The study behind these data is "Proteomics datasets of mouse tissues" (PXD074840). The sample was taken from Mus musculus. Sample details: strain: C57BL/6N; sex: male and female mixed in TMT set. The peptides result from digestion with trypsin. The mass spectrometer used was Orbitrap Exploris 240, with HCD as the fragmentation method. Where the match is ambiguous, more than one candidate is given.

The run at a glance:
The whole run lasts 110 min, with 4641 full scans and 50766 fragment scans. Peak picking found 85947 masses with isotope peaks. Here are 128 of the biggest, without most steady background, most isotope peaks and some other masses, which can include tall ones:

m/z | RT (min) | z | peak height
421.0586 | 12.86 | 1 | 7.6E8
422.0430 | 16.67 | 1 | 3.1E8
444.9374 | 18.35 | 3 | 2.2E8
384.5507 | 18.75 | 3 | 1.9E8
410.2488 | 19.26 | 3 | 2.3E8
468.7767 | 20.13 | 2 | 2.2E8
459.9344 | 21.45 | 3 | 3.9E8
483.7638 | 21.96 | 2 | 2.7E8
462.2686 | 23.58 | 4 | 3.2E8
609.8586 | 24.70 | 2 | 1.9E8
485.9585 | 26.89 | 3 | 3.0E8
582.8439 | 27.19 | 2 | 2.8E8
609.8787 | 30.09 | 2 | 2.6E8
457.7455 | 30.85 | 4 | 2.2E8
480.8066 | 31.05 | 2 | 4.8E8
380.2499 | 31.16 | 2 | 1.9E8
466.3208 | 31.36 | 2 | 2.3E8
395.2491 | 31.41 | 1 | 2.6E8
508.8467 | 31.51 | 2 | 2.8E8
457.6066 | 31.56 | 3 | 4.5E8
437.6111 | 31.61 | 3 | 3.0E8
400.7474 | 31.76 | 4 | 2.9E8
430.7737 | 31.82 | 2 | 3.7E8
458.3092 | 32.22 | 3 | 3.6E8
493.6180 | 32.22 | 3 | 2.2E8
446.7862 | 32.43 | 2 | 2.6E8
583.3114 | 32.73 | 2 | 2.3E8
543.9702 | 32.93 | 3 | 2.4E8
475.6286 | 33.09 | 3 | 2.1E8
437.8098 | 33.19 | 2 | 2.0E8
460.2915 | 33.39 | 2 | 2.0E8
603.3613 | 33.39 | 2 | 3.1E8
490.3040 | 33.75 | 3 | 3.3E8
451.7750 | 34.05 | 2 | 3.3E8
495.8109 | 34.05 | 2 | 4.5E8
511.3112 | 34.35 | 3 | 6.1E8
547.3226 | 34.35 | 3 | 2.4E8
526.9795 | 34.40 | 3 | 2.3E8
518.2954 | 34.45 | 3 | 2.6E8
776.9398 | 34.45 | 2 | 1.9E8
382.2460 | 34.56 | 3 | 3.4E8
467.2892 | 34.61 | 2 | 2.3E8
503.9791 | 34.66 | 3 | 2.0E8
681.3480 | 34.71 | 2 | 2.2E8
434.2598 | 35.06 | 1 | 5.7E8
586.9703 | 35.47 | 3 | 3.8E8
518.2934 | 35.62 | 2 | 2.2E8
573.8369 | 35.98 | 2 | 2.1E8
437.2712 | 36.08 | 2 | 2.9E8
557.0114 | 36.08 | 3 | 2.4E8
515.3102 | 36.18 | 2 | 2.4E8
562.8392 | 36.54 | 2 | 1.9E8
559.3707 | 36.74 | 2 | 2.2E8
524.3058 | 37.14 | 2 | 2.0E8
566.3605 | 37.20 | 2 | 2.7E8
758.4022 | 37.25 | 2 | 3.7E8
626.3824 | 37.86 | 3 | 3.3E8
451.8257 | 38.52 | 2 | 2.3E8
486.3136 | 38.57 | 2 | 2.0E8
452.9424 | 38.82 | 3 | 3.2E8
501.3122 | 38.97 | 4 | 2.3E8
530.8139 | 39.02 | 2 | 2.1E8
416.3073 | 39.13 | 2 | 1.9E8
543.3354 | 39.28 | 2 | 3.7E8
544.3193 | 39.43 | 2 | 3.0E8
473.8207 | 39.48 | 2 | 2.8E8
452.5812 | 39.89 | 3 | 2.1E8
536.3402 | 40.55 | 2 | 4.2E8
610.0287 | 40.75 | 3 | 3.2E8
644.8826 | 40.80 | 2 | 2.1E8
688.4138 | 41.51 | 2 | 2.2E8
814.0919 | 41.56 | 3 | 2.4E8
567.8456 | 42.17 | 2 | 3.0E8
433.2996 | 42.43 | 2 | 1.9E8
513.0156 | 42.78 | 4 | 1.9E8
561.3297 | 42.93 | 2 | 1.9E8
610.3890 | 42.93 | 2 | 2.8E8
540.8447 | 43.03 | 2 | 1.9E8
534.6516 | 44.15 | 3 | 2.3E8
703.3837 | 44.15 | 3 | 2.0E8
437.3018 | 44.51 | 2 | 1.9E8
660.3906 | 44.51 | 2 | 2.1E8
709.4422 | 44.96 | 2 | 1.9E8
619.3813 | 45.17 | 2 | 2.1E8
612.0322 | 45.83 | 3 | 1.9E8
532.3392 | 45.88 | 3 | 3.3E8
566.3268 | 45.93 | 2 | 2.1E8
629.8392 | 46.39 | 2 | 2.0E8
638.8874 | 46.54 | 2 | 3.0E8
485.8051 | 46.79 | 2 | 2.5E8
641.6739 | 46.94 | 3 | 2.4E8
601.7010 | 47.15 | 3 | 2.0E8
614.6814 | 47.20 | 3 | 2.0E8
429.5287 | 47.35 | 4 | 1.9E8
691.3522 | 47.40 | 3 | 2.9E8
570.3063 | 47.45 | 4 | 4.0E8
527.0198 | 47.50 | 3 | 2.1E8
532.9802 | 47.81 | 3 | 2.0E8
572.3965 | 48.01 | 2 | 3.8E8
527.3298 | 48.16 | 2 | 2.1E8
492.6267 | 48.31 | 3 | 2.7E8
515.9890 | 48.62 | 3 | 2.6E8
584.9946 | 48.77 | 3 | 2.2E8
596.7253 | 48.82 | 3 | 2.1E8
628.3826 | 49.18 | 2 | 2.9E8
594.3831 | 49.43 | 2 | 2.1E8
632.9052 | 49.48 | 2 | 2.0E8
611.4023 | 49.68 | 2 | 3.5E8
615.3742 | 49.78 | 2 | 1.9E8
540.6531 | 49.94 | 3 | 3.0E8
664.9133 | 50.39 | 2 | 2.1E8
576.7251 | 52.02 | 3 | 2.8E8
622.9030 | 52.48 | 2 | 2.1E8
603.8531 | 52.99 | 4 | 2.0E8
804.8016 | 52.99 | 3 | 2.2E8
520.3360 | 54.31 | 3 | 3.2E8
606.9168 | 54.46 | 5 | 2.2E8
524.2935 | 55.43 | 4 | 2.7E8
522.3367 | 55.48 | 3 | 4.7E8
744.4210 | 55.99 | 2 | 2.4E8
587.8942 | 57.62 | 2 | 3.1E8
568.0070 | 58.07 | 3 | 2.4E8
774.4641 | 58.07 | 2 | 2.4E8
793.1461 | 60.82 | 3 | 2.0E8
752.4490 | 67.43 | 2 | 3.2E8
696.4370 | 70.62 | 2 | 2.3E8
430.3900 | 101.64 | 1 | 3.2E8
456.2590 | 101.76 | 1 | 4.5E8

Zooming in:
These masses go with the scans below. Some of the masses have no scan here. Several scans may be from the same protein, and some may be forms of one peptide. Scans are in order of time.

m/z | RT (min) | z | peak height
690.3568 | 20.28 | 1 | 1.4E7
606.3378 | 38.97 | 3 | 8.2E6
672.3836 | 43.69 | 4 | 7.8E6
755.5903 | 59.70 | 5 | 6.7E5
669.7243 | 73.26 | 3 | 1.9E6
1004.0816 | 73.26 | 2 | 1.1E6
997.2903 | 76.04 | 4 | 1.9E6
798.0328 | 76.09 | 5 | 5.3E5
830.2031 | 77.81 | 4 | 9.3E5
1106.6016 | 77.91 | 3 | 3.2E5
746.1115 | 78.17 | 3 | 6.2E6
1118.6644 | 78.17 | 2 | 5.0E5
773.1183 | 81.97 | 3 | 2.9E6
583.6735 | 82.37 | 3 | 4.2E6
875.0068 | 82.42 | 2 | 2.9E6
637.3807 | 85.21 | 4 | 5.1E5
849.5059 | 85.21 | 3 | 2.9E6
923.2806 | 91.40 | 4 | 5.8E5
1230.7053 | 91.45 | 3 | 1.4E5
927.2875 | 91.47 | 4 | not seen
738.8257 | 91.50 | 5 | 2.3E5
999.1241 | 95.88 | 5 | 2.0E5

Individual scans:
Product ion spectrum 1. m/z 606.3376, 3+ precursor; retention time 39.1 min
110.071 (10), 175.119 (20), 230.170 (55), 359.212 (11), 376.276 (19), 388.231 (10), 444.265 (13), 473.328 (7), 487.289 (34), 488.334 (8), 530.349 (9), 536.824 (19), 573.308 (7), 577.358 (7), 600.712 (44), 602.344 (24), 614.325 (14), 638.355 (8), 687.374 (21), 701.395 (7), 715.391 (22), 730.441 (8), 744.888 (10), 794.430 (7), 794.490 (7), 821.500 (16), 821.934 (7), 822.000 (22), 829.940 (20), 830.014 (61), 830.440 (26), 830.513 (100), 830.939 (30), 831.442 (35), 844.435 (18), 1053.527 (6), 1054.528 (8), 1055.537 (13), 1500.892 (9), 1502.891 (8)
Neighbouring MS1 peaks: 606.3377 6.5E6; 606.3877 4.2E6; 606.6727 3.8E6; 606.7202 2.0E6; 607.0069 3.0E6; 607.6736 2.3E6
Putative peptide: (+229.16)-VDGK(+229.16)DVMPEVNR, probability 99%
Protein: Glucose-6-phosphate isomerase (Gpi, P06745)
Fragment assignments: y1 175.119; y3 388.231; y5 614.325; y7 844.435; y10²⁺ 687.374; y11²⁺ 744.888; b2 444.265; b5²⁺ 487.289; b6²⁺ 536.824; b7²⁺ 602.344; b9²⁺ 715.391; tag ion 230.170

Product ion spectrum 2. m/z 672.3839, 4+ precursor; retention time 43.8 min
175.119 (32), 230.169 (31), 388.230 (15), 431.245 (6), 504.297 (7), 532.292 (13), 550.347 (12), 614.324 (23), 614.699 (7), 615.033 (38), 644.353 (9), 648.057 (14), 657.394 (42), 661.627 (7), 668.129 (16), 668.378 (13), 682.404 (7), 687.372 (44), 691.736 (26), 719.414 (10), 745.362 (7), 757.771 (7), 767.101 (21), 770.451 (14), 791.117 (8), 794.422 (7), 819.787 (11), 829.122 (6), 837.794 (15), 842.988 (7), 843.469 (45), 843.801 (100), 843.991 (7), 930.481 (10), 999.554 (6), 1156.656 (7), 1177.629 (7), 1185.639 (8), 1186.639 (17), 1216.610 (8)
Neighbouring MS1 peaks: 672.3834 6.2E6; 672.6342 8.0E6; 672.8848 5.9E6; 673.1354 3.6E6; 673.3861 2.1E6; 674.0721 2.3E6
Compared with scan 1, the neutral mass is about 869.52 Da heavier. The peaks in common include that scan's y1, y3, y5 and y10²⁺.
Putative peptide: (+229.16)-SNTPIK(+229.16)VDGK(+229.16)DVMPEVNR, probability 99%
Protein: Glucose-6-phosphate isomerase (Gpi, P06745)
Fragment assignments: y1 175.119; y3 388.230; y5 614.324; y6 745.362; y10²⁺ 687.372; y12²⁺ 794.422; b2 431.245; b3 532.292; b6²⁺ 550.347; b8²⁺ 657.394; b11³⁺ 615.033; b12³⁺ 648.057; b13³⁺ 691.736; b15³⁺ 767.101; a3 504.297; p-NH3⁴⁺ 668.129; tag ion 230.169; p-NH3⁴⁺+i 668.378

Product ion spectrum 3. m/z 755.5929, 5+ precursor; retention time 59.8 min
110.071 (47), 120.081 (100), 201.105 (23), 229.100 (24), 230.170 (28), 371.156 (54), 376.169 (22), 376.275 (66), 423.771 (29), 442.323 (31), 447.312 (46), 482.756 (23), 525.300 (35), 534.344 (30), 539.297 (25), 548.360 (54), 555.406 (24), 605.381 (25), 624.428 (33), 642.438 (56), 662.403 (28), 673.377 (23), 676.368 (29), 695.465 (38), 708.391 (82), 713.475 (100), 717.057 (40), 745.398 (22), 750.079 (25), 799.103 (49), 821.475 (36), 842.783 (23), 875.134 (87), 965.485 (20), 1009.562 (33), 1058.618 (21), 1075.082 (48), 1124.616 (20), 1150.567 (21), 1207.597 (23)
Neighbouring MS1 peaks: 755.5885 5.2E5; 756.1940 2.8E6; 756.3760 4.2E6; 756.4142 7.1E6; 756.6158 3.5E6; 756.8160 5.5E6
Putative peptide: (+229.16)-VDHQTGPIVWGEPGTNGQHAFYQLIHQGTK(+229.16), probability 60%; other, probability 40%
Protein: Glucose-6-phosphate isomerase (Gpi, P06745), if the peptide is right
Fragment assignments: y1 376.275; y3 534.344; y4 662.403; b7²⁺ 482.756; b8²⁺ 539.297; immonium H 110.071; immonium F 120.081; tag ion 230.170

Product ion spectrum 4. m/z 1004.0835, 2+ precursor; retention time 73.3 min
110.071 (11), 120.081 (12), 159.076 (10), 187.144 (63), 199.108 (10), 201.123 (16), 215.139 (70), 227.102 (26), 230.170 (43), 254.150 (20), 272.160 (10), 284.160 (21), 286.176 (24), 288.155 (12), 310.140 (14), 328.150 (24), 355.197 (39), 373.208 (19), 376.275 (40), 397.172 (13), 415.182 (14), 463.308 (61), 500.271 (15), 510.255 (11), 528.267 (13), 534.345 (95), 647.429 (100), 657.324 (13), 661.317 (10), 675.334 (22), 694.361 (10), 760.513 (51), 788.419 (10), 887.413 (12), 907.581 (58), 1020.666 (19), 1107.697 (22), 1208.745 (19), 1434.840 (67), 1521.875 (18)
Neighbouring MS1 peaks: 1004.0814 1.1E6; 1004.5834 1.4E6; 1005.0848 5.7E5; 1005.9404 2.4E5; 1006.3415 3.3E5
Putative peptide: TLASLSPETSLFIIASK(+229.16), probability 99%
Protein: Glucose-6-phosphate isomerase (Gpi, P06745)
Fragment assignments: y1 376.275; y2 463.308; y3 534.345; y4 647.429; y5 760.513; y6 907.581; y7 1020.666; y8 1107.697; y9 1208.745; y11 1434.840; y12 1521.875; b2 215.139; b3 286.176; b4 373.208; b4-H2O 355.197; a2 187.144; int AS 159.076; int PE-CO 199.108; int SL 201.123; int PE 227.102; int LAS-H2O 254.150; int LAS 272.160; int SLS 288.155; int PET-H2O 310.140; int PET 328.150; int SPET 415.182; int PETSL 528.267; int PETSLF 675.334; immonium F 120.081; tag ion 230.170

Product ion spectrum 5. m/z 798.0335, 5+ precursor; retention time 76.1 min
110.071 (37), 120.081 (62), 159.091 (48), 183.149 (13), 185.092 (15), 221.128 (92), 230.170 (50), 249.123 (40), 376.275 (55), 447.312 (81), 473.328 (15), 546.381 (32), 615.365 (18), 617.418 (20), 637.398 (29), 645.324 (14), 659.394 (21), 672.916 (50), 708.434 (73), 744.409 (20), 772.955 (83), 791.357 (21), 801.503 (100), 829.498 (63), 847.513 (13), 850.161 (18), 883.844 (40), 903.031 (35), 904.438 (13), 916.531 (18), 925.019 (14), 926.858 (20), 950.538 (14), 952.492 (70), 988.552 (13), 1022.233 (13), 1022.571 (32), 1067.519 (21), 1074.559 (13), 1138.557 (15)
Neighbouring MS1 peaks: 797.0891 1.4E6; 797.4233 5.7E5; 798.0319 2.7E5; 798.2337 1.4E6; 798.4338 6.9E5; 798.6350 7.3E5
Putative peptide: TFTTQETITNAETAK(+229.16)EWFLEAAK(+229.16)DPSAVAK(+229.16), probability 99%
Protein: Glucose-6-phosphate isomerase (Gpi, P06745)
Fragment assignments: y1 376.275; y2 447.312; y3 546.381; y4 617.418; y6 801.503; y7 916.531; y8²⁺ 637.398; y9²⁺ 672.916; y10²⁺ 708.434; y11²⁺ 772.955; y12²⁺ 829.498; y13²⁺ 903.031; y17³⁺ 850.161; y18³⁺ 883.844; y19³⁺ 926.858; y20³⁺ 950.538; y21³⁺ 988.552; y22³⁺ 1022.233; b2 249.123; b7-H2O 791.357; b8-H2O 904.438; a2 221.128; int PS 185.092; int AAK(+229.16)D 615.365; int ETAK(+229.16) 659.394; immonium F 120.081; immonium W 159.091; tag ion 230.170; y22³⁺+i 1022.571

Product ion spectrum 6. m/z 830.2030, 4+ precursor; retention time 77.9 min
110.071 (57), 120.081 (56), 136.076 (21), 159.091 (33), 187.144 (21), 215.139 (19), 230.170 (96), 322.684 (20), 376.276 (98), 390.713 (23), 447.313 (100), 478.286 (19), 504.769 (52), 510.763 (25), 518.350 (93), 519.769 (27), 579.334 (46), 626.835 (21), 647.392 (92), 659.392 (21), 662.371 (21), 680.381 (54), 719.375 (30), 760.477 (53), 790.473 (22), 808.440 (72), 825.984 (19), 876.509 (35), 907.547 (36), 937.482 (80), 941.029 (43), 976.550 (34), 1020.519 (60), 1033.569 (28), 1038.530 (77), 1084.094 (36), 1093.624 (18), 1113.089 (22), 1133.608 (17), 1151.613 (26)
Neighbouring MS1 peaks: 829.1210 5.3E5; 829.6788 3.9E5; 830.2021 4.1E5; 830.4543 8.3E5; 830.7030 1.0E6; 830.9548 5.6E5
Putative peptide: (+229.16)-TFTTQETITNAETAK(+229.16)EWFLEAAK(+229.16), probability 99%
Protein: Glucose-6-phosphate isomerase (Gpi, P06745)
Fragment assignments: y1 376.276; y2 447.313; y3 518.350; y4 647.392; y5 760.477; y6 907.547; y7 1093.624; y9²⁺ 790.473; y10²⁺ 825.984; y11²⁺ 876.509; y12²⁺ 941.029; y13²⁺ 976.550; y14²⁺ 1033.569; y15²⁺ 1084.094; b2 478.286; b3 579.334; b4 680.381; b5 808.440; b6 937.482; b7 1038.530; b8 1151.613; b16²⁺ 1113.089; b4-H2O 662.371; b7-H2O 1020.519; b8-H2O 1133.608; int TI-CO 187.144; int TI 215.139; int ETAK(+229.16) 659.392; immonium F 120.081; immonium W 159.091; tag ion 230.170

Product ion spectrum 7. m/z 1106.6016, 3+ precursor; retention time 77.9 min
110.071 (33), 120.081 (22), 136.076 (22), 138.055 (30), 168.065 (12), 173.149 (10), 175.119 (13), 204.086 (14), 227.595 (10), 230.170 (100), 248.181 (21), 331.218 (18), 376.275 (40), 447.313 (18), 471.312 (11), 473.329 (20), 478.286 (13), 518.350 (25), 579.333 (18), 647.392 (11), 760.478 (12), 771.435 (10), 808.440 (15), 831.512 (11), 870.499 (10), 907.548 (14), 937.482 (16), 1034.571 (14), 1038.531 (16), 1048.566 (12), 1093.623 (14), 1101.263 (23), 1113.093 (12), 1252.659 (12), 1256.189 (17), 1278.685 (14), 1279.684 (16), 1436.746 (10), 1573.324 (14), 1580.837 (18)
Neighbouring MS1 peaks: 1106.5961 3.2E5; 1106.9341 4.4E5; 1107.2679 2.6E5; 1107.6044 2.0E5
The same neutral mass as scan 6, at another charge and at about the same time. The peaks in common include that scan's b16²⁺, y1, y2, y3, y4, y5, y6 and y7.
Putative peptide: (+229.16)-TFTTQETITNAETAK(+229.16)EWFLEAAK(+229.16), probability 99%
Protein: Glucose-6-phosphate isomerase (Gpi, P06745)
Fragment assignments: y1 376.275; y2 447.313; y3 518.350; y4 647.392; y5 760.478; y6 907.548; y7 1093.623; b1 331.218; b2 478.286; b3 579.333; b5 808.440; b6 937.482; b7 1038.531; b9 1252.659; b15²⁺ 1048.566; b16²⁺ 1113.093; immonium F 120.081; tag ion 230.170

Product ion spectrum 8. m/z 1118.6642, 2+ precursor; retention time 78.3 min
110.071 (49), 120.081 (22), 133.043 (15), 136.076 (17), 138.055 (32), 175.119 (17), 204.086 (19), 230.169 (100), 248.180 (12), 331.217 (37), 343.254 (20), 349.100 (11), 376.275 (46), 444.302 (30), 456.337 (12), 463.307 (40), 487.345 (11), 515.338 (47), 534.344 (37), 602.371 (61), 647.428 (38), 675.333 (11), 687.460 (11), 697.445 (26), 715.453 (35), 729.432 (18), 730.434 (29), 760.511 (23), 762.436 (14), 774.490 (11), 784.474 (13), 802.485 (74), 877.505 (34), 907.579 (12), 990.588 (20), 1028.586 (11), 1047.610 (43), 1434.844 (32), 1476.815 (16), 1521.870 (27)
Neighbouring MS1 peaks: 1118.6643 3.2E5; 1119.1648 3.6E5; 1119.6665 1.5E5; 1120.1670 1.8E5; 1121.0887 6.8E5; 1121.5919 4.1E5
Against scan 4, this peptide measures about 229.16 Da heavier. Shared peaks include that scan's y1, y2, y3, y4, y5, y6, y11 and y12. Shifted by that mass: that scan's b2 to 444.302, b3 to 515.338, b4 to 602.371.
Putative peptide: (+229.16)-TLASLSPETSLFIIASK(+229.16), probability 99%
Protein: Glucose-6-phosphate isomerase (Gpi, P06745)
Fragment assignments: y1 376.275; y2 463.307; y3 534.344; y4 647.428; y5 760.511; y6 907.579; y11 1434.844; y12 1521.870; b1 331.217; b2 444.302; b3 515.338; b4 602.371; b5 715.453; b6 802.485; b8 1028.586; b12 1476.815; b5-H2O 697.445; b6-H2O 784.474; a3 487.345; a5 687.460; a6 774.490; int PETSLF 675.333; immonium F 120.081; tag ion 230.169

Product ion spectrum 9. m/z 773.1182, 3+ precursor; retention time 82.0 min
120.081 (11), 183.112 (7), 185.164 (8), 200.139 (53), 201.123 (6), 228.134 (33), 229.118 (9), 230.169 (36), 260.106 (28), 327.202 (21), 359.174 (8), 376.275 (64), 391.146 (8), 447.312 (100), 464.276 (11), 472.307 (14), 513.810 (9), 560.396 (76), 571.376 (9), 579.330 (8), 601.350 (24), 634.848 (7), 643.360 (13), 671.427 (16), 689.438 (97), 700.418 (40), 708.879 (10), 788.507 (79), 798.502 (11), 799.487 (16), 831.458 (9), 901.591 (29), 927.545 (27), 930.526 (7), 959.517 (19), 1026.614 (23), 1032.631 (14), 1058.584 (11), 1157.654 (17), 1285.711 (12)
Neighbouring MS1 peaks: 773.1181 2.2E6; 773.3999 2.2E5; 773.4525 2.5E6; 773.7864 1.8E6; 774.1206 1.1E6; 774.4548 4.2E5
Putative peptide: NLVNK(+229.16)EVMQMLVELAK(+229.16), probability 99%
Protein: Glucose-6-phosphate isomerase (Gpi, P06745)
Fragment assignments: y1 376.275; y2 447.312; y3 560.396; y4 689.438; y5 788.507; y6 901.591; y7 1032.631; b2 228.134; b3 327.202; b5 798.502; b6 927.545; b6²⁺ 464.276; b7 1026.614; b7²⁺ 513.810; b8 1157.654; b8²⁺ 579.330; b9 1285.711; b9²⁺ 643.360; b10²⁺ 708.879; y4-H2O 671.427; b9-NH3²⁺ 634.848; a2 200.139; int EV-CO 201.123; int EV 229.118; int MQ 260.106; int VMQ 359.174; int MQM 391.146; int NK(+229.16) 472.307; int VNK(+229.16) 571.376; int NK(+229.16)E 601.350; int VNK(+229.16)E 700.418; tag ion 230.169

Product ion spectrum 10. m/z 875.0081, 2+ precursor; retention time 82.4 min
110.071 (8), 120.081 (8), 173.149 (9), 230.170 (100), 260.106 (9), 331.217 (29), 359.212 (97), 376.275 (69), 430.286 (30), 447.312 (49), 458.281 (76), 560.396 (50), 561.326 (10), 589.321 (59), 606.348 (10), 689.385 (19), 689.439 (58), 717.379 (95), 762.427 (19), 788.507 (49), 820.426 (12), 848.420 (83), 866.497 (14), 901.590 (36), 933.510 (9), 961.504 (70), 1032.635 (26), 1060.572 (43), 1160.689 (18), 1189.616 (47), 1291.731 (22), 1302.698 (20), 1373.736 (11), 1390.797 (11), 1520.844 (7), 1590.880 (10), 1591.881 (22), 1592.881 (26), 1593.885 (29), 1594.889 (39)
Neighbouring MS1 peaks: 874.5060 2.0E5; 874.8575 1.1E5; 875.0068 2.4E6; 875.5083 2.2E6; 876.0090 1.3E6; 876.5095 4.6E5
Compared with scan 9, this peptide measures about 568.33 Da lighter. Recurring here: that scan's y1, y2, y3, y4, y5, y6 and y7. Moved by the same mass: scan 9's b6 to 359.212 (b1 here), b7 to 458.281 (b2 here), b8 to 589.321 (b3 here), b9 to 717.379 (b4 here).
Putative peptide: (+229.16)-EVMQMLVELAK(+229.16), probability 99%
Protein: Glucose-6-phosphate isomerase (Gpi, P06745)
Fragment assignments: y1 376.275; y2 447.312; y3 560.396; y4 689.439; y5 788.507; y6 901.590; y7 1032.635; y8 1160.689; y9 1291.731; y10 1390.797; b1 359.212; b2 458.281; b3 589.321; b4 717.379; b5 848.420; b6 961.504; b7 1060.572; b8 1189.616; b9 1302.698; b10 1373.736; a1 331.217; a2 430.286; a3 561.326; a4 689.385; a5 820.426; a6 933.510; p-NH3²⁺ 866.497; int MQ 260.106; tag ion 230.170

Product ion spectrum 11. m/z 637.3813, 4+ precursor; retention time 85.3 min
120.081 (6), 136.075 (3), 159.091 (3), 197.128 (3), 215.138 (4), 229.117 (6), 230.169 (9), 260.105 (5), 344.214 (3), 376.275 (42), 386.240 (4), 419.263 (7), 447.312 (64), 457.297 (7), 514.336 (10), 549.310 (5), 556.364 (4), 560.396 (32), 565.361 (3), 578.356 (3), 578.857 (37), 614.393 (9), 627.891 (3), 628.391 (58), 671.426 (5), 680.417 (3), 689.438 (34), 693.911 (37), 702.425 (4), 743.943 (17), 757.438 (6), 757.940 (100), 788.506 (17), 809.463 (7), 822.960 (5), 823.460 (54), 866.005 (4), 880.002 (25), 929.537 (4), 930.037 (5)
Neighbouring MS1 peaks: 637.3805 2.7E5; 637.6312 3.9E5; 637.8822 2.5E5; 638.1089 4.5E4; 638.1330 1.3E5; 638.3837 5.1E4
Relative to scan 9, the neutral mass is about 229.16 Da heavier. Shared peaks include scan 9's y1, y2, y3, y4 and y5. Moved by the same mass, divided by the ion's charge: that scan's b2 to 457.297, b3 to 556.364, b6²⁺ to 578.857, b7²⁺ to 628.391, b8²⁺ to 693.911.
Putative peptide: (+229.16)-NLVNK(+229.16)EVMQMLVELAK(+229.16), probability 99%
Protein: Glucose-6-phosphate isomerase (Gpi, P06745)
Fragment assignments: y1 376.275; y2 447.312; y3 560.396; y4 689.438; y5 788.506; b1 344.214; b2 457.297; b3 556.364; b5²⁺ 514.336; b6²⁺ 578.857; b7²⁺ 628.391; b8²⁺ 693.911; b9²⁺ 757.940; b10²⁺ 823.460; b11²⁺ 880.002; b12²⁺ 929.537; y4-H2O 671.426; y5-NH3²⁺ 386.240; y12-H2O²⁺ 930.037; int EV 229.117; int MQ 260.105; tag ion 230.169

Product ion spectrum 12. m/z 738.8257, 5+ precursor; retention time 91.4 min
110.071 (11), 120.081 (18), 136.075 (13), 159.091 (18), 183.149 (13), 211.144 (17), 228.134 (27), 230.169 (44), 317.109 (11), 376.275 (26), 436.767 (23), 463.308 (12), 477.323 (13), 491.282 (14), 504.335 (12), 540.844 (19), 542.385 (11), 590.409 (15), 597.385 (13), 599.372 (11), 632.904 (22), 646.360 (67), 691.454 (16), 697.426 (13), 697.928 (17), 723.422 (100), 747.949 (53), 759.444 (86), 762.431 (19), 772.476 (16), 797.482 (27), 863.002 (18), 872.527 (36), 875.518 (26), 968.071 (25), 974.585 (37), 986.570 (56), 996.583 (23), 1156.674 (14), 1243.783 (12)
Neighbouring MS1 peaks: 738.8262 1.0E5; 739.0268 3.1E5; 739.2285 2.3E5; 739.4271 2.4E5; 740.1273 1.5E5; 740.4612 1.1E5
Putative peptide: (+229.16)-SITDIINIGIGGSDLGPLMVTEALK(+229.16)PYSK(+229.16), probability 99%
Protein: Glucose-6-phosphate isomerase (Gpi, P06745)
Fragment assignments: y1 376.275; y2 463.308; y4 723.422; y5²⁺ 540.844; y6²⁺ 597.385; y7²⁺ 632.904; y8²⁺ 697.426; y9²⁺ 747.949; y10²⁺ 797.482; y11²⁺ 863.002; y13²⁺ 968.071; y14²⁺ 996.583; b4 646.360; b5 759.444; b6 872.527; b7 986.570; b9 1156.674; int PL-CO 183.149; int PL 211.144; int IN 228.134; int GGSD 317.109; int ALK(+229.16) 542.385; immonium Y 136.075; tag ion 230.169; y8²⁺+i 697.928
Apparently also in the isolation window: (+229.16)-GALQYLVPILTQTLTK(+229.16), charge 3, m/z 739.79; its peaks: y2 477.323; y3 590.409; b4 599.372; y4 691.454; b5 762.431; b6 875.518; b7 974.585; y9 1243.783

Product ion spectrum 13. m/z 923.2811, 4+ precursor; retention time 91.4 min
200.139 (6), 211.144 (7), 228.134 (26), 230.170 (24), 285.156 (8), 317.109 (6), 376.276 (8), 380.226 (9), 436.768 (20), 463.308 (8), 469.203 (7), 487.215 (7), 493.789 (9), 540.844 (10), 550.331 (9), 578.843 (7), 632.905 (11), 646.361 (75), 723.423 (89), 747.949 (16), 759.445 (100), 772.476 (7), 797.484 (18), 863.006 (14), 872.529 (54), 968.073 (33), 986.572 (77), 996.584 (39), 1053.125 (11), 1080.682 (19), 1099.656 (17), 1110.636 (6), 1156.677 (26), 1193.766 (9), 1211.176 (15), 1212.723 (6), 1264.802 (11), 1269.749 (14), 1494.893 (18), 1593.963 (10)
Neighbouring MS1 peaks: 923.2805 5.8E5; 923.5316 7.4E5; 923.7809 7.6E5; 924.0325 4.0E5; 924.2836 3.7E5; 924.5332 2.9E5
Same neutral mass as scan 12, at another charge and at about the same time. Shared peaks include that scan's y4, y5²⁺, y7²⁺, y9²⁺, y10²⁺, y11²⁺, y13²⁺ and y14²⁺.
Putative peptide: (+229.16)-SITDIINIGIGGSDLGPLMVTEALK(+229.16)PYSK(+229.16), probability 99%
Protein: Glucose-6-phosphate isomerase (Gpi, P06745)
Fragment assignments: y1 376.276; y2 463.308; y4 723.423; y5 1080.682; y5²⁺ 540.844; y6 1193.766; y7 1264.802; y7²⁺ 632.905; y9 1494.893; y9²⁺ 747.949; y10 1593.963; y10²⁺ 797.484; y11²⁺ 863.006; y13²⁺ 968.073; y14²⁺ 996.584; y15²⁺ 1053.125; y16²⁺ 1110.636; y19²⁺ 1211.176; b4 646.361; b5 759.445; b6 872.529; b7 986.572; b8 1099.656; b9 1156.677; int IN-CO 200.139; int PL 211.144; int IN 228.134; int NIG 285.156; int GGSD 317.109; tag ion 230.170

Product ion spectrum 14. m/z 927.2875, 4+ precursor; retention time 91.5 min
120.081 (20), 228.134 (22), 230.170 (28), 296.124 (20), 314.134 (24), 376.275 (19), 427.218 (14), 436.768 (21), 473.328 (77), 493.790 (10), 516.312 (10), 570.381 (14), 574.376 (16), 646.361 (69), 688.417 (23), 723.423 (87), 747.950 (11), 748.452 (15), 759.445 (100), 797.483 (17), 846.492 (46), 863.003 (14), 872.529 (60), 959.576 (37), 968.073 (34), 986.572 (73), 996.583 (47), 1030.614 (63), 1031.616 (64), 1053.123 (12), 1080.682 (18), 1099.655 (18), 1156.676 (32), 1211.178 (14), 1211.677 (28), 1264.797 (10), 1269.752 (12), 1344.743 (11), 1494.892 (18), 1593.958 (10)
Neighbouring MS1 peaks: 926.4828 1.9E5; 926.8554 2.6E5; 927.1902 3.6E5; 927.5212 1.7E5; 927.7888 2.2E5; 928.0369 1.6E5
Against scan 13, this peptide measures about 16.03 Da heavier. Shared peaks include that scan's y1, y4, y5, y7, y9, y9²⁺, y10 and y10²⁺.
Putative peptide: (+229.16)-SITDIINIGIGGSDLGPLM(+15.99)VTEALK(+229.16)PYSK(+229.16), probability 55%; (+229.16)-SITDIINIGIGGSDLGP(+15.99)LMVTEALK(+229.16)PYSK(+229.16), probability 35%
Same sequence; the site is what is uncertain.
Protein: Glucose-6-phosphate isomerase (Gpi, P06745)
Fragment assignments (top candidate): y1 376.275; y4 723.423; y5 1080.682; y7 1264.797; y9 1494.892; y9²⁺ 747.950; y10 1593.958; y10²⁺ 797.483; b4 646.361; b5 759.445; b6 872.529; b7 986.572; b8 1099.655; b9 1156.676; b10 1269.752; y8-H2O²⁺ 688.417; int IN 228.134; tag ion 230.170; y9²⁺+i 748.452

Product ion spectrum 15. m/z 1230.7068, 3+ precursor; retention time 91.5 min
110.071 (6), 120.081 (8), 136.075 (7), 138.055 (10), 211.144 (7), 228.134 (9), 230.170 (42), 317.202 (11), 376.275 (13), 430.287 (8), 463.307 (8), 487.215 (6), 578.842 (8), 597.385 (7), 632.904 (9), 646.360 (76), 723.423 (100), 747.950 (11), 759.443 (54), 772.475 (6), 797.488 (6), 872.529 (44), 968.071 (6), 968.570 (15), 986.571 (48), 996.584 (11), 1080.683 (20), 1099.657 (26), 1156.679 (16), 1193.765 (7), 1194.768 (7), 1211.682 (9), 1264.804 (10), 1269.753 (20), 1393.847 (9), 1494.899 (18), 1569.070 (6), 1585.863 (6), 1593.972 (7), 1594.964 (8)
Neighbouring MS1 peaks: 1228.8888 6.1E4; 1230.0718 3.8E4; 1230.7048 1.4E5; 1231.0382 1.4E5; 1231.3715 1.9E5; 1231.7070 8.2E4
Same neutral mass as scan 13, in a different charge state and at about the same time. Recurring here: that scan's y7, y7²⁺, y9, y9²⁺, y10, y10²⁺, y13²⁺ and y14²⁺.
Putative peptide: (+229.16)-SITDIINIGIGGSDLGPLMVTEALK(+229.16)PYSK(+229.16), probability 99%
Protein: Glucose-6-phosphate isomerase (Gpi, P06745)
Fragment assignments: y1 376.275; y2 463.307; y4 723.423; y5 1080.683; y6 1193.765; y6²⁺ 597.385; y7 1264.804; y7²⁺ 632.904; y8 1393.847; y9 1494.899; y9²⁺ 747.950; y10 1593.972; y10²⁺ 797.488; y13²⁺ 968.071; y14²⁺ 996.584; b1 317.202; b2 430.287; b4 646.360; b5 759.443; b6 872.529; b7 986.571; b8 1099.657; b9 1156.679; b10 1269.753; b14 1585.863; b7-H2O 968.570; int PL 211.144; int IN 228.134; immonium Y 136.075; tag ion 230.170; y6+i 1194.768; y10+i 1594.964

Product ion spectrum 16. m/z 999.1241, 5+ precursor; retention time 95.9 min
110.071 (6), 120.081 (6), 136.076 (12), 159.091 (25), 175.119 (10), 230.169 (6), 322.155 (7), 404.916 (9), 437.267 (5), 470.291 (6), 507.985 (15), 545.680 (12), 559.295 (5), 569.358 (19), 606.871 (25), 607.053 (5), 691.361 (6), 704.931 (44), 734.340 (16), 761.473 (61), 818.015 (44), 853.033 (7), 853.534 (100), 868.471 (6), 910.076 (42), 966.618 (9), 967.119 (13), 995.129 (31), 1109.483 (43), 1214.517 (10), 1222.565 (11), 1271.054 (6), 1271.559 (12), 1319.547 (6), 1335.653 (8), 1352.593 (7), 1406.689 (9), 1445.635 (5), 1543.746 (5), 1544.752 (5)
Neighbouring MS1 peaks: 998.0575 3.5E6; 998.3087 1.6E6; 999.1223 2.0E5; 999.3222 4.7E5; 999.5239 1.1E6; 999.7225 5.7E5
Putative peptide: (+229.16)-TPLEK(+229.16)NAPVLLALLGIWYINC(+57.02)YGC(+57.02)ETHALLPYDQYMHR, probability 98%
Protein: Glucose-6-phosphate isomerase (Gpi, P06745)
Fragment assignments: y1 175.119; y5 734.340; y8 1109.483; y9 1222.565; y10 1335.653; y11 1406.689; y12 1543.746; y19²⁺ 1214.517; y20²⁺ 1271.054; y21²⁺ 1352.593; y22²⁺ 1445.635; b7²⁺ 606.871; b9²⁺ 704.931; b10²⁺ 761.473; b11²⁺ 818.015; b12²⁺ 853.534; b13²⁺ 910.076; b14²⁺ 966.618; b15²⁺ 995.129; immonium H 110.071; immonium Y 136.076; immonium W 159.091; tag ion 230.169; b14²⁺+i 967.119; y20²⁺+i 1271.559; y12+i 1544.752

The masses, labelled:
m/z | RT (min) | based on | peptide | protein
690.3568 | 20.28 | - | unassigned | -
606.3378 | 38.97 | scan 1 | (+229.16)-VDGK(+229.16)DVMPEVNR | Gpi
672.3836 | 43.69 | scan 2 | (+229.16)-SNTPIK(+229.16)VDGK(+229.16)DVMPEVNR | Gpi
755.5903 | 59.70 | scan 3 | (+229.16)-VDHQTGPIVWGEPGTNGQHAFYQLIHQGTK(+229.16) (uncertain) | Gpi, if the peptide is right
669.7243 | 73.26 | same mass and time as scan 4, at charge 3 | TLASLSPETSLFIIASK(+229.16) | Gpi
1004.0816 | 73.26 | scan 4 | TLASLSPETSLFIIASK(+229.16) | Gpi
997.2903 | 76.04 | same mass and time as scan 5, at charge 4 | TFTTQETITNAETAK(+229.16)EWFLEAAK(+229.16)DPSAVAK(+229.16) | Gpi
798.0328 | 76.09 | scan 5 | TFTTQETITNAETAK(+229.16)EWFLEAAK(+229.16)DPSAVAK(+229.16) | Gpi
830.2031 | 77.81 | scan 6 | (+229.16)-TFTTQETITNAETAK(+229.16)EWFLEAAK(+229.16) | Gpi
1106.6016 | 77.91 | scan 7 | (+229.16)-TFTTQETITNAETAK(+229.16)EWFLEAAK(+229.16) | Gpi
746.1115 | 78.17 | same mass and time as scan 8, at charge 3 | (+229.16)-TLASLSPETSLFIIASK(+229.16) | Gpi
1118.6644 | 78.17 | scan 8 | (+229.16)-TLASLSPETSLFIIASK(+229.16) | Gpi
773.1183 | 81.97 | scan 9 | NLVNK(+229.16)EVMQMLVELAK(+229.16) | Gpi
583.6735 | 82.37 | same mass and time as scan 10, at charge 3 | (+229.16)-EVMQMLVELAK(+229.16) | Gpi
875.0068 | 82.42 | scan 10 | (+229.16)-EVMQMLVELAK(+229.16) | Gpi
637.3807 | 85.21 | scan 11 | (+229.16)-NLVNK(+229.16)EVMQMLVELAK(+229.16) | Gpi
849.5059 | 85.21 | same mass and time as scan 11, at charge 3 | (+229.16)-NLVNK(+229.16)EVMQMLVELAK(+229.16) | Gpi
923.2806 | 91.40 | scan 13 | (+229.16)-SITDIINIGIGGSDLGPLMVTEALK(+229.16)PYSK(+229.16) | Gpi
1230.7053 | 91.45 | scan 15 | (+229.16)-SITDIINIGIGGSDLGPLMVTEALK(+229.16)PYSK(+229.16) | Gpi
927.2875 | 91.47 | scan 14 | (+229.16)-SITDIINIGIGGSDLGPLM(+15.99)VTEALK(+229.16)PYSK(+229.16) (site uncertain) | Gpi
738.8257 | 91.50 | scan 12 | (+229.16)-SITDIINIGIGGSDLGPLMVTEALK(+229.16)PYSK(+229.16) | Gpi
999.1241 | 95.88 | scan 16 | (+229.16)-TPLEK(+229.16)NAPVLLALLGIWYINC(+57.02)YGC(+57.02)ETHALLPYDQYMHR | Gpi

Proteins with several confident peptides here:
- Scans 1, 2, 4, 5, 6, 7, 8, 9, 10, 11, 12, 13, 14, 15 and 16: 9 peptides of Glucose-6-phosphate isomerase (Gpi, P06745). These scans cover residues 58-73, 107-124, 148-176, 195-241 and 310-347 of its 558 residues. Scan 3 may belong here too.